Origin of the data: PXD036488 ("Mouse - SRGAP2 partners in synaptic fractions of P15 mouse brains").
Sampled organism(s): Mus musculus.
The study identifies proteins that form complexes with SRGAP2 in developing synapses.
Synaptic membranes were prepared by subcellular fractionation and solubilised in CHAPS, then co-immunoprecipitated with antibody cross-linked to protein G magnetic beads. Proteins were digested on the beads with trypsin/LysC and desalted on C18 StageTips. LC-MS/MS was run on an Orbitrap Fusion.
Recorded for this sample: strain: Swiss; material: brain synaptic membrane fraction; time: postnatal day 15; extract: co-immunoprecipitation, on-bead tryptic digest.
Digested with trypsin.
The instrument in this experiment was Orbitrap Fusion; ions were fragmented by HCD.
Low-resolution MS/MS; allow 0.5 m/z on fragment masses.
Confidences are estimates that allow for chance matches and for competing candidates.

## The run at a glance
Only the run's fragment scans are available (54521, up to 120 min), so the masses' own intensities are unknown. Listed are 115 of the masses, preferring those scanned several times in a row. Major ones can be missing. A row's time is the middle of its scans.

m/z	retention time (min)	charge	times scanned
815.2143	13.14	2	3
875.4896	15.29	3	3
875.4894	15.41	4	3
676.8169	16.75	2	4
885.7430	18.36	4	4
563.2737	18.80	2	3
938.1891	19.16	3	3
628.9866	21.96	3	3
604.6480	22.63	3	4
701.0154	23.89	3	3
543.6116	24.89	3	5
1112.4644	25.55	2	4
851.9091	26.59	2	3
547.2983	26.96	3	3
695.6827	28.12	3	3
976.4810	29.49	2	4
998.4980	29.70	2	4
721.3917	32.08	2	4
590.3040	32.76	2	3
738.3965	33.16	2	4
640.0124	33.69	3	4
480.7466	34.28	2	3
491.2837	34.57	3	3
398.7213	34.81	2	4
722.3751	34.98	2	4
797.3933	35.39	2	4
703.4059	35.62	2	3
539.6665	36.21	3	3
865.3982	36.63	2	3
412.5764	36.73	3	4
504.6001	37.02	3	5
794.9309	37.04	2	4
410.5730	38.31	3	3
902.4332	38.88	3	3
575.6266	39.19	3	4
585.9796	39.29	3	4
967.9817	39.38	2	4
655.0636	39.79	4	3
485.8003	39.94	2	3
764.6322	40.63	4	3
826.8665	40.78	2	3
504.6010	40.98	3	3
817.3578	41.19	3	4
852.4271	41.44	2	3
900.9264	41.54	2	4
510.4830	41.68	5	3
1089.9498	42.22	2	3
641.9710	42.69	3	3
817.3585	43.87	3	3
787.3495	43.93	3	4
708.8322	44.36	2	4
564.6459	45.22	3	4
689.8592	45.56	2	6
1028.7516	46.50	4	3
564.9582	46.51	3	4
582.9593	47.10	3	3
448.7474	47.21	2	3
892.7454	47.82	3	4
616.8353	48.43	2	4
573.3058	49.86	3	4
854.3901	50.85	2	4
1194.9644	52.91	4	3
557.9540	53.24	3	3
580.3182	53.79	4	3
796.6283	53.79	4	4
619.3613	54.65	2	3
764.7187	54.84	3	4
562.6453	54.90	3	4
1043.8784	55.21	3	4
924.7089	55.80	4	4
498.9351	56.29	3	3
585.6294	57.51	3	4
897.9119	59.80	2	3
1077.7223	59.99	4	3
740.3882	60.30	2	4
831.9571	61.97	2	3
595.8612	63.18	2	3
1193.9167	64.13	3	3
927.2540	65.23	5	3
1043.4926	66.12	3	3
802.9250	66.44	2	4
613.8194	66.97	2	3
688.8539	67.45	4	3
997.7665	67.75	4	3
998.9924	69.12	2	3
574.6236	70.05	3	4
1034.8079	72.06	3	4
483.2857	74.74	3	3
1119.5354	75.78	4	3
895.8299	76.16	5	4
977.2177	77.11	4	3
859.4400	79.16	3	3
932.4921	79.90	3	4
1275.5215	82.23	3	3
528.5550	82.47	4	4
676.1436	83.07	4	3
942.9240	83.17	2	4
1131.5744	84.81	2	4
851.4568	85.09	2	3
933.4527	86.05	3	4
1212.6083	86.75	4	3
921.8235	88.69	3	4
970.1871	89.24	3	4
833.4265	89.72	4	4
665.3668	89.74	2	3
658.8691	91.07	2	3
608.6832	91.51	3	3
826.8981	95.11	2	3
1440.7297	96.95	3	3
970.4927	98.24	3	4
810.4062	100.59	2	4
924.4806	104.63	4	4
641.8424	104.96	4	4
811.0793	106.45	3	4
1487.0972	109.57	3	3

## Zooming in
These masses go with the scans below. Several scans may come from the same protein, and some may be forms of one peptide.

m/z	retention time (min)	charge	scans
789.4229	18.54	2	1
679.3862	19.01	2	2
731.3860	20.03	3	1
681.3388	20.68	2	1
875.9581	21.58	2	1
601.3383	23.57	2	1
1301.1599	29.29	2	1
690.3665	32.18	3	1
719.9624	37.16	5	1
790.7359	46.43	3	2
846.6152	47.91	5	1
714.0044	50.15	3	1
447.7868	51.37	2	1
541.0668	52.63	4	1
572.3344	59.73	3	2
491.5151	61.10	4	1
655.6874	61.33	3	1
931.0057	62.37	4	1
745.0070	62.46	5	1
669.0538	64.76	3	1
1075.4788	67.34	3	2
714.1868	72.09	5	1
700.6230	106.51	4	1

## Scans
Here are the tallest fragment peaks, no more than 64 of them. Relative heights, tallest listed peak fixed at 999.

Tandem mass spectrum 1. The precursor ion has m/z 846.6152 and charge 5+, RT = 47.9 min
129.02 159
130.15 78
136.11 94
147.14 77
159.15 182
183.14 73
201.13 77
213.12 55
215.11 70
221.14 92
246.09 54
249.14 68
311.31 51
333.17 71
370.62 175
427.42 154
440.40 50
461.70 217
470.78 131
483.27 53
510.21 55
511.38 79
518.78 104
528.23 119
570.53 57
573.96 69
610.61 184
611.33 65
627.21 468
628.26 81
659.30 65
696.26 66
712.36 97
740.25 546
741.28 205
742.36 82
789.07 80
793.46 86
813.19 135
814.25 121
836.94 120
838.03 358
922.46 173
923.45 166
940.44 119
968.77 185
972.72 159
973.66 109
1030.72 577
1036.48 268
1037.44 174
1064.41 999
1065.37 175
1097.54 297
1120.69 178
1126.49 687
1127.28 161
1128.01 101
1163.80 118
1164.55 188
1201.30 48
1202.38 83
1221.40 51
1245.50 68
Best match: HSSTDVLLSVTGEQYGRPISGQKEVHGMAQPSQNNYWK
ID confidence: high
Runners-up: nothing close
Annotated peaks: y1 +K 147.14, y2 +W 333.17, y8 1036.48, y8++ 518.78, y9 +Q 1164.55, y25+++ 968.77, y27+++ +GE 1030.72, y30+++ +SVT 1126.49, b5 528.23, b6 +V 627.21, b7 +L 740.25, b7++ 370.62, b8++ +L 427.42, b9 +S 940.44, b16++ 838.03, b23++ 1221.40, b35+++ 1245.50, y1-H2O 129.02, b5-H2O 510.21, y12++ or a7 712.36, b9-H2O or y7-NH3 922.46, b20++ or y28+++ 1064.41, y29+++ or b31+++ 1097.54, imm. Y 136.11, imm. W 159.15, b6 isotope 628.26, b7 isotope 741.28, y8 isotope 1037.44

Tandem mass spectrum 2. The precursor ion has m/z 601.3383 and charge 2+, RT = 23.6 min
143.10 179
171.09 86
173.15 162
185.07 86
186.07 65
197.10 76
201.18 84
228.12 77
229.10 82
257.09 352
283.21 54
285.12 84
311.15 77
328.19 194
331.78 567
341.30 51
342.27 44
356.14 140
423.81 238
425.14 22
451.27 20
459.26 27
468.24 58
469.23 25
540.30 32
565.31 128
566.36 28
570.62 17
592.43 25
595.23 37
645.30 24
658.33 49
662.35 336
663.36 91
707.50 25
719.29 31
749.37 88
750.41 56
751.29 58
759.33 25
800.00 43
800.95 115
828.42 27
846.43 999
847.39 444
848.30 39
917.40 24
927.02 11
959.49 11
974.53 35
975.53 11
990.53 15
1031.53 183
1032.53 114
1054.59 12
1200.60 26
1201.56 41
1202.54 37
Best match: AVGGAPSPPPPVR
ID confidence: high
Runners-up: nothing close
Annotated peaks: y4 468.24, y5 +P 565.31, y6 +P 662.35, y6++ 331.78, y7 +S 749.37, y8 +P 846.43, y8++ 423.81, y9 +A 917.40, y9++ 459.26, y10 +G 974.53, y11 +G 1031.53, b2 +AV 171.09, b3 +G 228.12, b4 +G 285.12, b5 +A 356.14, b7 +PS 540.30, y4-NH3 451.27, y6-NH3 645.30, y8-H2O 828.42, a2 143.10, a5 328.19, a6 425.14, a4 or y2-NH3 257.09, parent-H2O++ 592.43, y5 isotope 566.36, y6 isotope 663.36, y8 isotope 847.39, y10 isotope 975.53, y11 isotope 1032.53

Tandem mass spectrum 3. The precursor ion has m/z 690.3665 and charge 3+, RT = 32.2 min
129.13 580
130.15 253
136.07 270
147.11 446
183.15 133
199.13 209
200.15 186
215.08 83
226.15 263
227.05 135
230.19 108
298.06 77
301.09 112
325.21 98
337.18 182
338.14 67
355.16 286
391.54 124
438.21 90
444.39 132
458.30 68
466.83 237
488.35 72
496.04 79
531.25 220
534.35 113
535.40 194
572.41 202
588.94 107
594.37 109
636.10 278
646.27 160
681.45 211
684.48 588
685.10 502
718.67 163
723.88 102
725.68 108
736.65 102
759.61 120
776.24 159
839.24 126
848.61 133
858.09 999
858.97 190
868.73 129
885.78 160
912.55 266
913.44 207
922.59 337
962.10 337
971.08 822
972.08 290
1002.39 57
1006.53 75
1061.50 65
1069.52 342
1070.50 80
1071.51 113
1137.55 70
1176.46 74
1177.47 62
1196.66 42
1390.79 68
Best match: KPEPVQTLDEARDGISSVK
ID confidence: high
Runners-up: nothing close
Annotated peaks: y1 +K 147.11, y9++ 466.83, y10 +E 1061.50, y10++ 531.25, y11 +D 1176.46, y11++ 588.94, y13 +TL 1390.79, y16++ +PVQ 858.09, y17++ +E 922.59, y18++ +P 971.08, b2 +KP 226.15, b3 +E 355.16, b10 1137.55, b17++ 912.55, b18++ +V 962.10, y1-H2O 129.13, b3-H2O 337.18, b9-H2O++ 496.04, y6-H2O or y16+++ 572.41, parent-H2O+++ 684.48, y11 isotope 1177.47

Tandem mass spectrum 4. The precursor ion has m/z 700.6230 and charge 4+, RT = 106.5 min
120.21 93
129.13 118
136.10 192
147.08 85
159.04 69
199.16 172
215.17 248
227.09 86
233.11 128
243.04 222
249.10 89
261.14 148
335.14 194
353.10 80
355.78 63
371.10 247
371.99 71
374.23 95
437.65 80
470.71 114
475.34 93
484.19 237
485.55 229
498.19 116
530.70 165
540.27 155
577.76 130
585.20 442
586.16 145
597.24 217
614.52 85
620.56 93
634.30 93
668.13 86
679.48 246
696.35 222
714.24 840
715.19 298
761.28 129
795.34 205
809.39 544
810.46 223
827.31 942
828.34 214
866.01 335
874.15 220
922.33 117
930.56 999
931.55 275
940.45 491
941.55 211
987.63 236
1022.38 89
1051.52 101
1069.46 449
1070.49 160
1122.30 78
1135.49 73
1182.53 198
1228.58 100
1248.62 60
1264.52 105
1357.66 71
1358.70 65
Best match: PGTDLLKLKDFEPYLEILESYSTK
ID confidence: high
Runners-up: nothing close
Annotated peaks: y1 +K 147.08, y3 +ST 335.14, y4 +Y 498.19, y5 +S 585.20, y6 +E 714.24, y7 +L 827.31, y8 +I 940.45, y8++ 470.71, y9 +E 1069.46, y10 +L 1182.53, b4 371.10, b5 +L 484.19, b6 +L 597.24, b11 1228.58, b12 +E 1357.66, b12++ 679.48, b13+++ +P 485.55, b14++ +Y 809.39, b15++ +L 866.01, b15+++ 577.76, b16++ +E 930.56, y3-H2O++ 159.04, y9-H2O 1051.52, b4-H2O 353.10, imm. Y 136.10, b4 isotope 371.99, y5 isotope 586.16, y6 isotope 715.19, y7 isotope 828.34, y8 isotope 941.55, y9 isotope 1070.49, b12 isotope 1358.70

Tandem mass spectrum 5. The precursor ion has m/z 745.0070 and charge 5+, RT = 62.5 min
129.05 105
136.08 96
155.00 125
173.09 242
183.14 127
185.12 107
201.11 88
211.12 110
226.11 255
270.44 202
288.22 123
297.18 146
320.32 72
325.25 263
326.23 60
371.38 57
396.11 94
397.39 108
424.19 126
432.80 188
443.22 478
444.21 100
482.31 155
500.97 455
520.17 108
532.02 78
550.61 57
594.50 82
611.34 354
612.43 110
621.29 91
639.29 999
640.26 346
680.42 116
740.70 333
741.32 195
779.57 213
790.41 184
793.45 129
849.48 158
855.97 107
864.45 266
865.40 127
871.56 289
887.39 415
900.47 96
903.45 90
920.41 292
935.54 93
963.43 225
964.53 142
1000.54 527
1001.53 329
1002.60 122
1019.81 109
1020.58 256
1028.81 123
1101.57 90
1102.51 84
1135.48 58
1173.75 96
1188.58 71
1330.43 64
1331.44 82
Best match: RASAGPVPGAVVIAEGLHPSLPSPTGNSTPLGTSKEIR
ID confidence: high
Runners-up: nothing close
Annotated peaks: y2 +IR 288.22, y7 790.41, y8 +L 903.45, y9 +P 1000.54, y9++ 500.97, y10 +T 1101.57, y11 +S 1188.58, y15++ 779.57, y17++ +PS 871.56, y23++ 1173.75, y25+++ +AE 849.48, y26++ +I 1330.43, y26+++ 887.39, y27+++ +V 920.41, b5 443.22, b7 +PV 639.29, b7++ 320.32, b9 +PG 793.45, b9++ 397.39, b10 +A 864.45, b10++ 432.80, b11 +V 963.43, b11++ 482.31, b12++ +V 532.02, b2-NH3 211.12, b3-H2O 297.18, b7-H2O 621.29, a1 129.05, a7 611.34, a11 935.54, y13++ or y20+++ 680.42, b5 isotope 444.21, b7 isotope 640.26, b10 isotope 865.40, b11 isotope 964.53, y9 isotope 1001.53

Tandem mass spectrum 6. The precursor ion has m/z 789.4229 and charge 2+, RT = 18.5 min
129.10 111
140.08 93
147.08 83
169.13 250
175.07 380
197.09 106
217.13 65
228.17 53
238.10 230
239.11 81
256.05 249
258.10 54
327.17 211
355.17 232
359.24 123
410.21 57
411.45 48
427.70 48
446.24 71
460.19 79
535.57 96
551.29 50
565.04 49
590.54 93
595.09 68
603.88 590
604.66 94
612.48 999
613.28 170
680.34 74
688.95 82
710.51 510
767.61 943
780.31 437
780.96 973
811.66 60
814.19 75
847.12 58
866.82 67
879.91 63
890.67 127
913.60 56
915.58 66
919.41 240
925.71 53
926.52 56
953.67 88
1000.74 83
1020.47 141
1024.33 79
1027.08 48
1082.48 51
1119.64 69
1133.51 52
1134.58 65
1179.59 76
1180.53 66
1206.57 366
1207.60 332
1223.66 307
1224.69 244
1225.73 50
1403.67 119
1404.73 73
Best match: ASPVPGPGTPTRTPSR
ID confidence: high
Runners-up: nothing close
Annotated peaks: y1 +R 175.07, y3 +PS 359.24, y4 +T 460.19, y8 915.58, y10++ +PG 535.57, y12 +PG 1223.66, y12++ 612.48, y14++ +PV 710.51, b3 +ASP 256.05, b4 +V 355.17, b15 1403.67, y12-NH3 1206.57, b3-H2O 238.10, a3 228.17, a4 327.17, parent-H2O++ 780.31, y12-NH3 isotope 1207.60, y12 isotope 1224.69, b15 isotope 1404.73

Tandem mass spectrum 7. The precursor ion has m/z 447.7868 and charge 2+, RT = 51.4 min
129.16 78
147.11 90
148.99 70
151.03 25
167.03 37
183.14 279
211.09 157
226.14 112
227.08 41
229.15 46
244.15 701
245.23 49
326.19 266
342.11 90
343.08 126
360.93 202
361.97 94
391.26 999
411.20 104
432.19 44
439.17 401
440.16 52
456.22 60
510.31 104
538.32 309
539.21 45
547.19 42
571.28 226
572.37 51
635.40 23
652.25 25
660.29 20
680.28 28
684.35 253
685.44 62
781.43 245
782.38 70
Best match: IPLDLVPK
ID confidence: high
Runners-up: nothing close
Annotated peaks: y1 +K 147.11, y2 +P 244.15, y4 +LV 456.22, y5 +D 571.28, y6 +L 684.35, y7 +P 781.43, y7++ 391.26, b2 +IP 211.09, y2-H2O 226.14, y3-NH3 326.19, a2 183.14, a4 411.20, y3 or y6++ 343.08, y5 isotope 572.37, y6 isotope 685.44, y7 isotope 782.38

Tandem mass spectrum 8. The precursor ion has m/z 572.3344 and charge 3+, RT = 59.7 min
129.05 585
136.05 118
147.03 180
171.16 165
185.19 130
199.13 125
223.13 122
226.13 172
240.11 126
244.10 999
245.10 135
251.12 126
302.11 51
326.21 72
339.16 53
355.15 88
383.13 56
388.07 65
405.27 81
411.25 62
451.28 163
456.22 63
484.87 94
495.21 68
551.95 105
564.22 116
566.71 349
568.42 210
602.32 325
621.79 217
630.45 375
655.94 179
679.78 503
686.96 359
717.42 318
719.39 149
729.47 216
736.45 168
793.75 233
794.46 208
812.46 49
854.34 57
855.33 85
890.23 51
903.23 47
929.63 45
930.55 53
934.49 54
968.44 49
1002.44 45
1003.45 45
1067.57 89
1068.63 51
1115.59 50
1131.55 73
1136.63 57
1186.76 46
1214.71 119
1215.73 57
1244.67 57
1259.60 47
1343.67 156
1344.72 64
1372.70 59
Against scan 7, this peptide measures about 820.42 Da heavier. Shared peaks include that scan's y1, y2 and y4.
Best match: KEFPYRIPLDLVPK
ID confidence: high
Runners-up: nothing close
Annotated peaks: y1 +K 147.03, y2 +P 244.10, y4 +LV 456.22, y11++ 655.94, y12++ +F 729.47, y13++ +E 793.75, b3 +KEF 405.27, b6++ +PYR 411.25, b7 +I 934.49, b10 +PLD 1259.60, b10++ 630.45, b11 +L 1372.70, b11++ 686.96, b12++ +V 736.45, y1-H2O 129.05, y2-H2O 226.13, y3-NH3 326.21, b2-H2O 240.11, b3-NH3 388.07, b9-H2O++ or b9-NH3++ 564.22, b10-NH3++ or b10-H2O++ 621.79, parent-H2O+++ 566.71, imm. Y 136.05

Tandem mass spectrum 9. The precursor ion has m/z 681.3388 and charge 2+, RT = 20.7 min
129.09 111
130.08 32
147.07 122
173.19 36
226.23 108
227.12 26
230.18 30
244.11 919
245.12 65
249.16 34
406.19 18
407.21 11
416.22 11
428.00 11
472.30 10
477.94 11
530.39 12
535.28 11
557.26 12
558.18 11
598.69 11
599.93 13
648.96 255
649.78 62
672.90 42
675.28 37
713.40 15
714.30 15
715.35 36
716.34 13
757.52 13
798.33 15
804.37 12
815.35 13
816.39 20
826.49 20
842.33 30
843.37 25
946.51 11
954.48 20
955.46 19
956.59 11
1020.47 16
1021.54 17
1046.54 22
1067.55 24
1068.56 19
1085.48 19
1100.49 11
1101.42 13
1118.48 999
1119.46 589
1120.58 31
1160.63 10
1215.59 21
Best match: FEELERAAGDPK
ID confidence: high
Runners-up: nothing close
Annotated peaks: y1 +K 147.07, y2 +P 244.11, y4 +GD 416.22, b6 804.37, b10 1118.48, b11 +P 1215.59, y1-H2O 129.09, y2-H2O 226.23, y8-NH3 826.49, y10-H2O 1067.55, a2 249.16, b10 isotope 1119.46

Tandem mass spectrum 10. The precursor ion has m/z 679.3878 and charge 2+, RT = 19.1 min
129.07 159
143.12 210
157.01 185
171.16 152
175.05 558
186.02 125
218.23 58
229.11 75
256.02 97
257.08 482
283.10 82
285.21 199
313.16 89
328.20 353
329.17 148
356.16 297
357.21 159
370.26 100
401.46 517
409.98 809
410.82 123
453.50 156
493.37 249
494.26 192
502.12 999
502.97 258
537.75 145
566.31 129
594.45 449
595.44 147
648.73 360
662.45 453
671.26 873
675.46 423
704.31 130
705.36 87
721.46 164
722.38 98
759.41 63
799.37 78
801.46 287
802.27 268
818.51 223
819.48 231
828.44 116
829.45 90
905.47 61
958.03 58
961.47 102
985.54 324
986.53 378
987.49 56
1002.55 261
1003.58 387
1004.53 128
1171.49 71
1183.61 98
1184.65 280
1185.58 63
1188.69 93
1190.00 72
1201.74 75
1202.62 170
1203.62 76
Against scan 2, the neutral mass is about 156.10 Da heavier. The peaks in common include scan 2's b2, b4 and b5. Moved by the same mass, divided by the ion's charge: that scan's y5 to 721.46 (y6 here), y6 to 818.51 (y7 here), y6++ to 409.98 (y7++ here), y7 to 905.47 (y8 here), y8 to 1002.55 (y9 here).
Best match: AVGGAPSPPPPVRR
ID confidence: high
Runners-up: nothing close
Annotated peaks: y1 +R 175.05, y6 721.46, y7 +P 818.51, y7++ 409.98, y8 +S 905.47, y8++ 453.50, y9 +P 1002.55, y9++ 502.12, y10++ +A 537.75, y11++ +G 566.31, y12++ +G 594.45, b2 +AV 171.16, b4 +GG 285.21, b5 +A 356.16, b13 1183.61, y1-H2O 157.01, y2-H2O 313.16, y6-NH3 704.31, y7-NH3 801.46, y9-NH3 985.54, a2 143.12, a5 328.20, parent-NH3++ 671.26, y6 isotope 722.38

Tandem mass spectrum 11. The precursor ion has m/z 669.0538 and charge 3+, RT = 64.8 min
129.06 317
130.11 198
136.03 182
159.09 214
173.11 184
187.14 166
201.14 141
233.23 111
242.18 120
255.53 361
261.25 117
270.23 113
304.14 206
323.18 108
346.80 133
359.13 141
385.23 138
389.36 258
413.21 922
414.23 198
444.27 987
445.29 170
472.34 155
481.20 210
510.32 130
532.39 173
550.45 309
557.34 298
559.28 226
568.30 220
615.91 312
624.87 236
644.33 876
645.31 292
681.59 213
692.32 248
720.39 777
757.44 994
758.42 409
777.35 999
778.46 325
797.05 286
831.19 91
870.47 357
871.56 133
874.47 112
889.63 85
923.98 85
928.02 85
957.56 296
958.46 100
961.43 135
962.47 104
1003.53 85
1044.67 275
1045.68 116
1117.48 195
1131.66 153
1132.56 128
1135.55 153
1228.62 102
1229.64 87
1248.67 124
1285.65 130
Best match: RQQPPLGPSSSLLSLPSLK
ID confidence: high
Runners-up: nothing close
Annotated peaks: y4 444.27, y5 +L 557.34, y6 +S 644.33, y7 +L 757.44, y8 +L 870.47, y9 +S 957.56, y10 +S 1044.67, y11 +S 1131.66, y12 +P 1228.62, y13 +G 1285.65, y16++ +PPL 797.05, b3 +RQQ 413.21, b4 +P 510.32, b4++ 255.53, b5++ +P 304.14, b6 +L 720.39, b7 +G 777.35, b7++ 389.36, b8 +P 874.47, b9 +S 961.43, b9++ 481.20, b11 +SS 1135.55, b11++ 568.30, b12 +L 1248.67, b12++ 624.87, b13++ +L 681.59, y2-H2O 242.18, b9-H2O++ 472.34, b11-H2O++ 559.28, b12-H2O++ 615.91, a3 385.23, a1 or y1-H2O 129.06, b3 isotope 414.23, y4 isotope 445.29, y6 isotope 645.31, y7 isotope 758.42, b7 isotope 778.46, y8 isotope 871.56, y9 isotope 958.46, b9 isotope 962.47, y10 isotope 1045.68, y11 isotope 1132.56, y12 isotope 1229.64

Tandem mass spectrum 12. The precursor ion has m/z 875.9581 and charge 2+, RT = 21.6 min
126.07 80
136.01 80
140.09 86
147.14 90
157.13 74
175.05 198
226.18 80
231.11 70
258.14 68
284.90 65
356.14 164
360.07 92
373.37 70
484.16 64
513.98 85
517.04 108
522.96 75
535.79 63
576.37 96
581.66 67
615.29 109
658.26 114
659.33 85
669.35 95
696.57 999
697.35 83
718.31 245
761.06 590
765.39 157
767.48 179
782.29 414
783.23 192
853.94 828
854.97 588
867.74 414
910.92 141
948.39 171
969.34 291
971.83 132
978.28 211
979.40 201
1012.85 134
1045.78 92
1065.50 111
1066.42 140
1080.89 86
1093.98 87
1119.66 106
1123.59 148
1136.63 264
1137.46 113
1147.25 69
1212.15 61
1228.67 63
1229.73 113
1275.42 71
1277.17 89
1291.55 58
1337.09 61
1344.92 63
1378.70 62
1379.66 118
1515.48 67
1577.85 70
Best match: TEEVRASPVPGPGTPTR
ID confidence: high
Runners-up: nothing close
Annotated peaks: y1 +R 175.05, y8 782.29, y10 +PV 978.28, y11 +S 1065.50, y12 +A 1136.63, y14++ +VR 696.57, y15++ +E 761.06, b2 +TE 231.11, b3 +E 360.07, b5 +VR 615.29, b9 969.34, b10 +P 1066.42, b11 +G 1123.59, b14 +PGT 1378.70, y1-H2O 157.13, y2-H2O 258.14, y3-NH3 356.14, y13-NH3 1275.42, b6-NH3 669.35, a6 658.26, parent-NH3++ 867.74, y8 isotope 783.23, y12 isotope 1137.46

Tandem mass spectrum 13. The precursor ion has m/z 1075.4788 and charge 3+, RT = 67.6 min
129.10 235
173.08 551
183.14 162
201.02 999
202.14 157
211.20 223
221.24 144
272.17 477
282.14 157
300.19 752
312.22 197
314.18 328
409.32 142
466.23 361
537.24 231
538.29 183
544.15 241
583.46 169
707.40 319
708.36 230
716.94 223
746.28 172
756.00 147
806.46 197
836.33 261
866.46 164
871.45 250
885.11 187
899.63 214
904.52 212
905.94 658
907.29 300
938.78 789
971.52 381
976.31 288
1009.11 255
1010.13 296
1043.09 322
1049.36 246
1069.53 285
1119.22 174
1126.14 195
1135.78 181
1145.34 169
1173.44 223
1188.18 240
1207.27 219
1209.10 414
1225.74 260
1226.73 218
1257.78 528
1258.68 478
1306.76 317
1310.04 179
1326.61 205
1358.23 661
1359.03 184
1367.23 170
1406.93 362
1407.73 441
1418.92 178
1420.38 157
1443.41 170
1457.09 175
Best match: not identified

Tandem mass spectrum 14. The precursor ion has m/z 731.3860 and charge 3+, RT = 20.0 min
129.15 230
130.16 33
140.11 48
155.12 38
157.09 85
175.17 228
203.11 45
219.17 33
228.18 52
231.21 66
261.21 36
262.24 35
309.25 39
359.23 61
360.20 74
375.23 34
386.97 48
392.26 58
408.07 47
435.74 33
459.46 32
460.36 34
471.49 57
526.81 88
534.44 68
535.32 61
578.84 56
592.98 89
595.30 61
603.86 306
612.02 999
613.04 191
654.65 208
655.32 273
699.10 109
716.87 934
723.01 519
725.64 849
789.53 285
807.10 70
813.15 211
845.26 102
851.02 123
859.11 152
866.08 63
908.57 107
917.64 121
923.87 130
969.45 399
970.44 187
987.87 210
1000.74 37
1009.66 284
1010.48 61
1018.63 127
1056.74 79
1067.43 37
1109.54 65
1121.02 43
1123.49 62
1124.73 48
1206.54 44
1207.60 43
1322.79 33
Compared with scan 12, the neutral mass is about 441.23 Da heavier. Recurring here: that scan's b2, b3, b9, b11 and y1.
Best match: TEEVRASPVPGPGTPTRTPSR
ID confidence: high
Runners-up: nothing close
Annotated peaks: y1 +R 175.17, y3 +PS 359.23, y4 +T 460.36, y13 1322.79, y16++ +ASP 789.53, y19+++ +EVR 654.65, b2 +TE 231.21, b3 +E 360.20, b9 969.45, b11 +PG 1123.49, b18++ 917.64, b20++ +PS 1009.66, y1-H2O 157.09, y11-NH3 1109.54, a2 203.11, y18+++ or b18+++ 612.02, parent-H2O+++ 725.64, b9 isotope 970.44

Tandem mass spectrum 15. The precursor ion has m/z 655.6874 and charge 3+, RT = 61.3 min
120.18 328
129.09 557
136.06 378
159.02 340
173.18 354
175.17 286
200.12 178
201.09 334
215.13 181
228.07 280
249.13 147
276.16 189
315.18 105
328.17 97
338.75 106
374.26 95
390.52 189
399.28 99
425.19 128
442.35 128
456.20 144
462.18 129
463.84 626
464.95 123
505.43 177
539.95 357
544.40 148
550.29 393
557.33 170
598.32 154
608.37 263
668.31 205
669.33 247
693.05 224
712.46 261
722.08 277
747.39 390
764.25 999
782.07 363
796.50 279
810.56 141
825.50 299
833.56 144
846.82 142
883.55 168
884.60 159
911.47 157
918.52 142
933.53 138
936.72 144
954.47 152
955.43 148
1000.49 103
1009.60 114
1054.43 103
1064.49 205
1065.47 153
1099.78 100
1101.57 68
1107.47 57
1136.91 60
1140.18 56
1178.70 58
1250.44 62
Best match: AAGDPKWLDVIEKDLHR isolated at M+2
ID confidence: high
Runners-up: nothing close
Annotated peaks: y1 +R 175.17, y3 +LH 425.19, y5 +KD 668.31, y6++ +E 399.28, y8 +VI 1009.60, y8++ 505.43, y13+++ 550.29, y15++ +GD 911.47, b3 +AAG 200.12, b9 954.47, y9-NH3 1107.47, y4 or b6 539.95, y11++ or b13++ 712.46, imm. W 159.02

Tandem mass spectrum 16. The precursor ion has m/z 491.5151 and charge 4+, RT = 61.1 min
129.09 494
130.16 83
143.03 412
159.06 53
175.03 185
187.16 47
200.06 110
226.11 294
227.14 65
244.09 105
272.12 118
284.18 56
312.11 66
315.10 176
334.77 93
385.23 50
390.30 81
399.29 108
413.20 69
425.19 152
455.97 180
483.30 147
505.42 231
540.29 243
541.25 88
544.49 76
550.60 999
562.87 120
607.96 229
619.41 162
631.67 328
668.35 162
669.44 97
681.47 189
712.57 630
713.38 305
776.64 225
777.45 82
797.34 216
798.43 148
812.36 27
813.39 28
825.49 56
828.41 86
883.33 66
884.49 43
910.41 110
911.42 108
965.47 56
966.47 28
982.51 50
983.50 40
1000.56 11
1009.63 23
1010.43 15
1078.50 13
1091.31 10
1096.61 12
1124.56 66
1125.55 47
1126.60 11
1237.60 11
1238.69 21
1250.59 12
Best match: AAGDPKWLDVIEKDLHR
ID confidence: high
Runners-up: nothing close
Annotated peaks: y1 +R 175.03, y2 +H 312.11, y3 +L 425.19, y4 +D 540.29, y5 +K 668.35, y5++ 334.77, y6 +E 797.34, y6++ 399.29, y7 +I 910.41, y7++ 455.97, y8 +V 1009.63, y8++ 505.42, y9 +D 1124.56, y9++ 562.87, y10 +L 1237.60, y10++ 619.41, y10+++ 413.20, y12++ +KW 776.64, y13+++ +P 550.60, y15+++ +GD 607.96, y16+++ +A 631.67, b2 +AA 143.03, b3 +G 200.06, b4 +D 315.10, y11++ or b13++ 712.57, imm. W 159.06, y4 isotope 541.25, y9 isotope 1125.55

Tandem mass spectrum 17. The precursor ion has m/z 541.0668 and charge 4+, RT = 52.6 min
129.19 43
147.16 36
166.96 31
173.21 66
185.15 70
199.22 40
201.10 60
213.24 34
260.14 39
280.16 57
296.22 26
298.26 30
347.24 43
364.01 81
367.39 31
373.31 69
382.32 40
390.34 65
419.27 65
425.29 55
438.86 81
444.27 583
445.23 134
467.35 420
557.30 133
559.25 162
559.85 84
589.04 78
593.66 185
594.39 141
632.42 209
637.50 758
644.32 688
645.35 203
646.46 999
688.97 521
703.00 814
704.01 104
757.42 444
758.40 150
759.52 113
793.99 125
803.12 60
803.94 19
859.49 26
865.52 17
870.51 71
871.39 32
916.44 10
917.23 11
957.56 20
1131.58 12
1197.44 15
Compared with scan 11, the neutral mass is about 156.10 Da heavier. Shared peaks include that scan's y4, y5, y6, y7, y8, y9 and y11. Shifted by that mass, divided by the ion's charge: scan 11's b5++ to 382.32 (b6++ here), b7++ to 467.35 (b8++ here), b9++ to 559.25 (b10++ here), b11++ to 646.46 (b12++ here), b12++ to 703.00 (b13++ here).
Best match: RRQQPPLGPSSSLLSLPSLK
ID confidence: high
Runners-up: nothing close
Annotated peaks: y1 +K 147.16, y2 +L 260.14, y3 +S 347.24, y4 +P 444.27, y5 +L 557.30, y6 +S 644.32, y7 +L 757.42, y8 +L 870.51, y9 +S 957.56, y11 +SS 1131.58, b6++ 382.32, b7++ +L 438.86, b8++ +G 467.35, b10++ +PS 559.25, b12++ +SS 646.46, b13++ +L 703.00, b15++ +LS 803.12, b2-NH3 296.22, b11-H2O++ 593.66, b12-H2O++ 637.50, b15-H2O++ 793.99, y4 isotope 445.23, y6 isotope 645.35, y7 isotope 758.40, y8 isotope 871.39

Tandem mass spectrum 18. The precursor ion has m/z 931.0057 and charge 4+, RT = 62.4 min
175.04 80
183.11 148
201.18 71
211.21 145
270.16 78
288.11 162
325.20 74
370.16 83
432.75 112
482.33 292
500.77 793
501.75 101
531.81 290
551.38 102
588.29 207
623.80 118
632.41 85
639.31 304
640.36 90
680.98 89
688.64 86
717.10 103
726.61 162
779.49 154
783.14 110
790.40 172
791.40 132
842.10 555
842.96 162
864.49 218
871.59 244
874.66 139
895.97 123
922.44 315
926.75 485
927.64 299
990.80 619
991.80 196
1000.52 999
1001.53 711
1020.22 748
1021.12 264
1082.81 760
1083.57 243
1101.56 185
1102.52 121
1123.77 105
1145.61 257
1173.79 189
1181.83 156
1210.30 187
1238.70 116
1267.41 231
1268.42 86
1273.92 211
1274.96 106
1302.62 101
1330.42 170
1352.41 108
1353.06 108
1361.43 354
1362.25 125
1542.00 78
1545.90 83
Same neutral mass as scan 5, at another charge and at about the same time. Recurring here: scan 5's y7, y9, y9++, y10, y15++, y17++, y23++ and y26++.
Best match: RASAGPVPGAVVIAEGLHPSLPSPTGNSTPLGTSKEIR
ID confidence: high
Runners-up: nothing close
Annotated peaks: y1 +R 175.04, y2 +I 288.11, y5 +SKE 632.41, y7 +GT 790.40, y9 +PL 1000.52, y9++ 500.77, y10 +T 1101.56, y10++ 551.38, y12 +NS 1302.62, y15++ +PTG 779.49, y17++ +PS 871.59, y20++ +PSL 1020.22, y23++ +GLH 1173.79, y25++ +AE 1273.92, y26++ +I 1330.42, y31++ 1542.00, b7 639.31, b10 +PGA 864.49, b10++ 432.75, b11++ +V 482.33, b12++ +V 531.81, b14++ +IA 623.80, b15++ +E 688.64, b16++ +G 717.10, b17 +L 1545.90, b18++ +H 842.10, b21++ +PSL 990.80, b23++ +PS 1082.81, b25++ +PT 1181.83, b26++ +G 1210.30, b27++ +N 1267.41, b29++ +ST 1361.43, y2-H2O 270.16, b29-H2O++ 1352.41, b13++ or b19-H2O+++ 588.29, y22++ or b36+++ 1145.61, parent-H2O++++ 926.75, b7 isotope 640.36, y9 isotope 1001.53, y10 isotope 1102.52

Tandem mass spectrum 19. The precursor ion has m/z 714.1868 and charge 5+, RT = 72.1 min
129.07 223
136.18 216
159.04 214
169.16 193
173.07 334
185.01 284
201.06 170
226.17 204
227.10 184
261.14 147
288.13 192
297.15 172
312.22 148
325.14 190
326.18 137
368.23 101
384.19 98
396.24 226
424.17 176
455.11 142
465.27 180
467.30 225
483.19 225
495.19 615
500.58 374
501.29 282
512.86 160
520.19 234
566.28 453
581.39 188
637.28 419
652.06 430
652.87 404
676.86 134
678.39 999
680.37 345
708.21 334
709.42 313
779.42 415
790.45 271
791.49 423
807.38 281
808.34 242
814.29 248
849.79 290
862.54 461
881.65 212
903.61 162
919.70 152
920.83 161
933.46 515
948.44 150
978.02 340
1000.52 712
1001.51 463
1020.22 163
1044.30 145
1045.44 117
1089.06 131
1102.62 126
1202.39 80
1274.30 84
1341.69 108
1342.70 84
Best match: ASAGPVPGAVVIAEGLHPSLPSPTGNSTPLGTSKEIR isolated at M+2
ID confidence: high
Runners-up: nothing close
Annotated peaks: y2 +IR 288.13, y7 790.45, y9 +PL 1000.52, y12++ +NST 652.06, y20++ 1020.22, y21++ +H 1089.06, b2 +AS 159.04, b5 +AGP 384.19, b6 +V 483.19, b8 +PG 637.28, b9 +A 708.21, b10 +V 807.38, y13-H2O 1341.69, b6-H2O 465.27, y15++ or a10 779.42, y8 or b20-H2O++ 903.61, y9 isotope 1001.51, y13-H2O isotope 1342.70

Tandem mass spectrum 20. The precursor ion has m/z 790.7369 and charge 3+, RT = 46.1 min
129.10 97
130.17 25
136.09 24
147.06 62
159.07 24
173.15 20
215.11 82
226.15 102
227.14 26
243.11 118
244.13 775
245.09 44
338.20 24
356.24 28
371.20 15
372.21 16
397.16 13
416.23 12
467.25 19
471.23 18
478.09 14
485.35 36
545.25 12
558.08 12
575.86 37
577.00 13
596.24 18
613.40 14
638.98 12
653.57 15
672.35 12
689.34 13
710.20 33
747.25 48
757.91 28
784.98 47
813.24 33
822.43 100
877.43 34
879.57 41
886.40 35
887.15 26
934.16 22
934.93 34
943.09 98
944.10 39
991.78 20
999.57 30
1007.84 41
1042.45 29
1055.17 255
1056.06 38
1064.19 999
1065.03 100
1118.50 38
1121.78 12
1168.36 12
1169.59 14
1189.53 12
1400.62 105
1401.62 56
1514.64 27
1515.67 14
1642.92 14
Best match: ELLEQNPGKFEELERAAGDPK
ID confidence: fairly high
Runners-up: nothing close
Annotated peaks: y1 +K 147.06, y2 +P 244.13, y15++ 822.43, y16++ +N 879.57, y18++ +EQ 1007.84, b2 +EL 243.11, b3 +L 356.24, b4 +E 485.35, b19++ 1064.19, y1-H2O 129.10, y2-H2O 226.15, b3-H2O 338.20, b19-H2O++ 1055.17, a2 215.11, parent-H2O+++ 784.98

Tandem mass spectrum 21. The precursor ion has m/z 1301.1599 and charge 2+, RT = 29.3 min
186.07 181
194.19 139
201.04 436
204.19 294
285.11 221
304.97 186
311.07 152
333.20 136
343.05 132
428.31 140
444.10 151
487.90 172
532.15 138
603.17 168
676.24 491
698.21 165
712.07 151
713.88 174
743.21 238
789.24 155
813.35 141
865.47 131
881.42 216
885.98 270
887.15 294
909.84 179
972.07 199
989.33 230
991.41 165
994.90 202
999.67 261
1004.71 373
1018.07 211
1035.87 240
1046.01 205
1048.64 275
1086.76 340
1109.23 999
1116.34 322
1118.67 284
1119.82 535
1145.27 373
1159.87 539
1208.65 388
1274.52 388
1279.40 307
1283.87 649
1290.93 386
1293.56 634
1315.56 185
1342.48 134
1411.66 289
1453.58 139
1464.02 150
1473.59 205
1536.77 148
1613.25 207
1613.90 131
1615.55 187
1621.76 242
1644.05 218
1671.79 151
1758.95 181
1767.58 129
Best match: ANVTPQSSSELRPTTTAALGSGQEAK
ID confidence: fairly high
Runners-up: nothing close
Annotated peaks: y5 532.15, y7 +GS 676.24, y8 +L 789.24, y17++ 865.47, y24++ 1208.65, b2 +AN 186.07, b3 +V 285.11, b7 698.21

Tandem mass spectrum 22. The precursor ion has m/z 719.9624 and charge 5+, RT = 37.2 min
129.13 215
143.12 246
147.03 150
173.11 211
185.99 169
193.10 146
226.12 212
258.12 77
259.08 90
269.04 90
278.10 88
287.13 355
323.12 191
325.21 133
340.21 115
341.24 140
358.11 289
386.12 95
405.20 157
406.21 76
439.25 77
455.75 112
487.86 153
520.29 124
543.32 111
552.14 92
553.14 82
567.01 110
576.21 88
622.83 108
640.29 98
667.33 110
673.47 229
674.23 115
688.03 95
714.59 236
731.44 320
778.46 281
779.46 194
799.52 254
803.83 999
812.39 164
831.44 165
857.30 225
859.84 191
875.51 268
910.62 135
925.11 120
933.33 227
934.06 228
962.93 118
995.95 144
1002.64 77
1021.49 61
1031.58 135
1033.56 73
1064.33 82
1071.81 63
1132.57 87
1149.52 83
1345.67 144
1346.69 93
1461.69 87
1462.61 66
Best match: GDNVPQVNGENTERHAQPPPLPVQKDPELYEK
ID confidence: high
Runners-up: nothing close
Annotated peaks: y1 +K 147.03, y3 +YE 439.25, y4 +L 552.14, y5++ +E 341.24, y6 +P 778.46, y8 +KD 1021.49, y9 +Q 1149.52, y11 +PV 1345.67, y11++ 673.47, y24+++ 925.11, y26+++ +VN 995.95, b2 +GD 173.11, b3 +N 287.13, b4 +V 386.12, b16++ 859.84, y1-H2O 129.13, y2-H2O 258.12, y9-NH3 1132.57, b3-H2O 269.04, a3 or y2-NH3 259.08, y7-H2O or y15++ 875.51, y11 isotope 1346.69

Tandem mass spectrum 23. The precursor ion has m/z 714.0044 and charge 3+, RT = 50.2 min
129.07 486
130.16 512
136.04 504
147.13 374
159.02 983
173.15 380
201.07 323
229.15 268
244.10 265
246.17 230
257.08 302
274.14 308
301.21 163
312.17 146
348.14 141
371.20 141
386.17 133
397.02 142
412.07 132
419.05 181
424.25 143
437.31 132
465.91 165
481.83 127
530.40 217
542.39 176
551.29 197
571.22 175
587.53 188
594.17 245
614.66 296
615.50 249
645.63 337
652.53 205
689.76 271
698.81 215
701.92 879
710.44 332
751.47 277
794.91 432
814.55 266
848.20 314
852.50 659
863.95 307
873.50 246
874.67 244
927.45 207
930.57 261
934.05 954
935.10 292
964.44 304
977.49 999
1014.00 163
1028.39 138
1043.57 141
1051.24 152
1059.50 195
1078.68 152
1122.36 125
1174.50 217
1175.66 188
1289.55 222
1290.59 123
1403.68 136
Best match: WSYDSVLDDEGSNLRQQK
ID confidence: high
Runners-up: nothing close
Annotated peaks: y1 +K 147.13, y7 873.50, y8 +G 930.57, y8++ 465.91, y9 +E 1059.50, y10 +D 1174.50, y11 +D 1289.55, y11++ 645.63, y12++ +L 701.92, y13++ +V 751.47, y14++ +S 794.91, y15++ +D 852.50, y16++ +Y 934.05, y17++ +S 977.49, b2 +WS 274.14, y1-H2O 129.07, y2-H2O 257.08, y3-NH3 386.17, y4-NH3 542.39, b3-H2O 419.05, a2 246.17, b3 or y7++ 437.31, y9++ or y14+++ 530.40, imm. Y 136.04, imm. W 159.02, y10 isotope 1175.66, y11 isotope 1290.59

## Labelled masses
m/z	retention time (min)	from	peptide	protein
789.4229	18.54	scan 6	ASPVPGPGTPTRTPSR	Tbc1d10b
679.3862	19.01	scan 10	AVGGAPSPPPPVRR	Tbc1d10b
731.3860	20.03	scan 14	TEEVRASPVPGPGTPTRTPSR	Tbc1d10b
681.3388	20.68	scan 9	FEELERAAGDPK	Tbc1d10b
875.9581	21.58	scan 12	TEEVRASPVPGPGTPTR	Tbc1d10b
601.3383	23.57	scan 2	AVGGAPSPPPPVR	Tbc1d10b
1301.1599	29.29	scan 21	ANVTPQSSSELRPTTTAALGSGQEAK	Plcb4
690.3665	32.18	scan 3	KPEPVQTLDEARDGISSVK	Wdr83
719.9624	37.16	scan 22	GDNVPQVNGENTERHAQPPPLPVQKDPELYEK	Scaf8
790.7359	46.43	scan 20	ELLEQNPGKFEELERAAGDPK	Tbc1d10b
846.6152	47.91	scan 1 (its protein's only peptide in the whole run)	HSSTDVLLSVTGEQYGRPISGQKEVHGMAQPSQNNYWK	Sdf2 (rests on one peptide)
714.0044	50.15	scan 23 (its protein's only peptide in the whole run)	WSYDSVLDDEGSNLRQQK	Tub (rests on one peptide)
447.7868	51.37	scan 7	IPLDLVPK	C5
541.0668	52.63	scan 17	RRQQPPLGPSSSLLSLPSLK	Tbc1d10b
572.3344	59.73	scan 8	KEFPYRIPLDLVPK	C5
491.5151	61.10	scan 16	AAGDPKWLDVIEKDLHR	Tbc1d10b
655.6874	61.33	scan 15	AAGDPKWLDVIEKDLHR isolated at M+2	Tbc1d10b
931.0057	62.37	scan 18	RASAGPVPGAVVIAEGLHPSLPSPTGNSTPLGTSKEIR	Tbc1d10b
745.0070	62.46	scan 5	RASAGPVPGAVVIAEGLHPSLPSPTGNSTPLGTSKEIR	Tbc1d10b
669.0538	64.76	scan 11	RQQPPLGPSSSLLSLPSLK	Tbc1d10b
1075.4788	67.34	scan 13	unknown	-
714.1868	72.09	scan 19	ASAGPVPGAVVIAEGLHPSLPSPTGNSTPLGTSKEIR isolated at M+2	Tbc1d10b
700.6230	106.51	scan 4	PGTDLLKLKDFEPYLEILESYSTK	Sgpl1

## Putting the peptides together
- Scans 2, 5, 6, 9, 10, 11, 12, 14, 15, 16, 17, 18, 19 and 20: 12 peptides of TBC1 domain family member 10B (Tbc1d10b, Q8BHL3). These scans cover residues 123-143, 364-395, 633-652 and 658-708 of its 798 residues.
- Scans 7 and 8: 2 peptides of Complement C5 (C5, P06684). These scans cover residues 961-974 of its 1680 residues.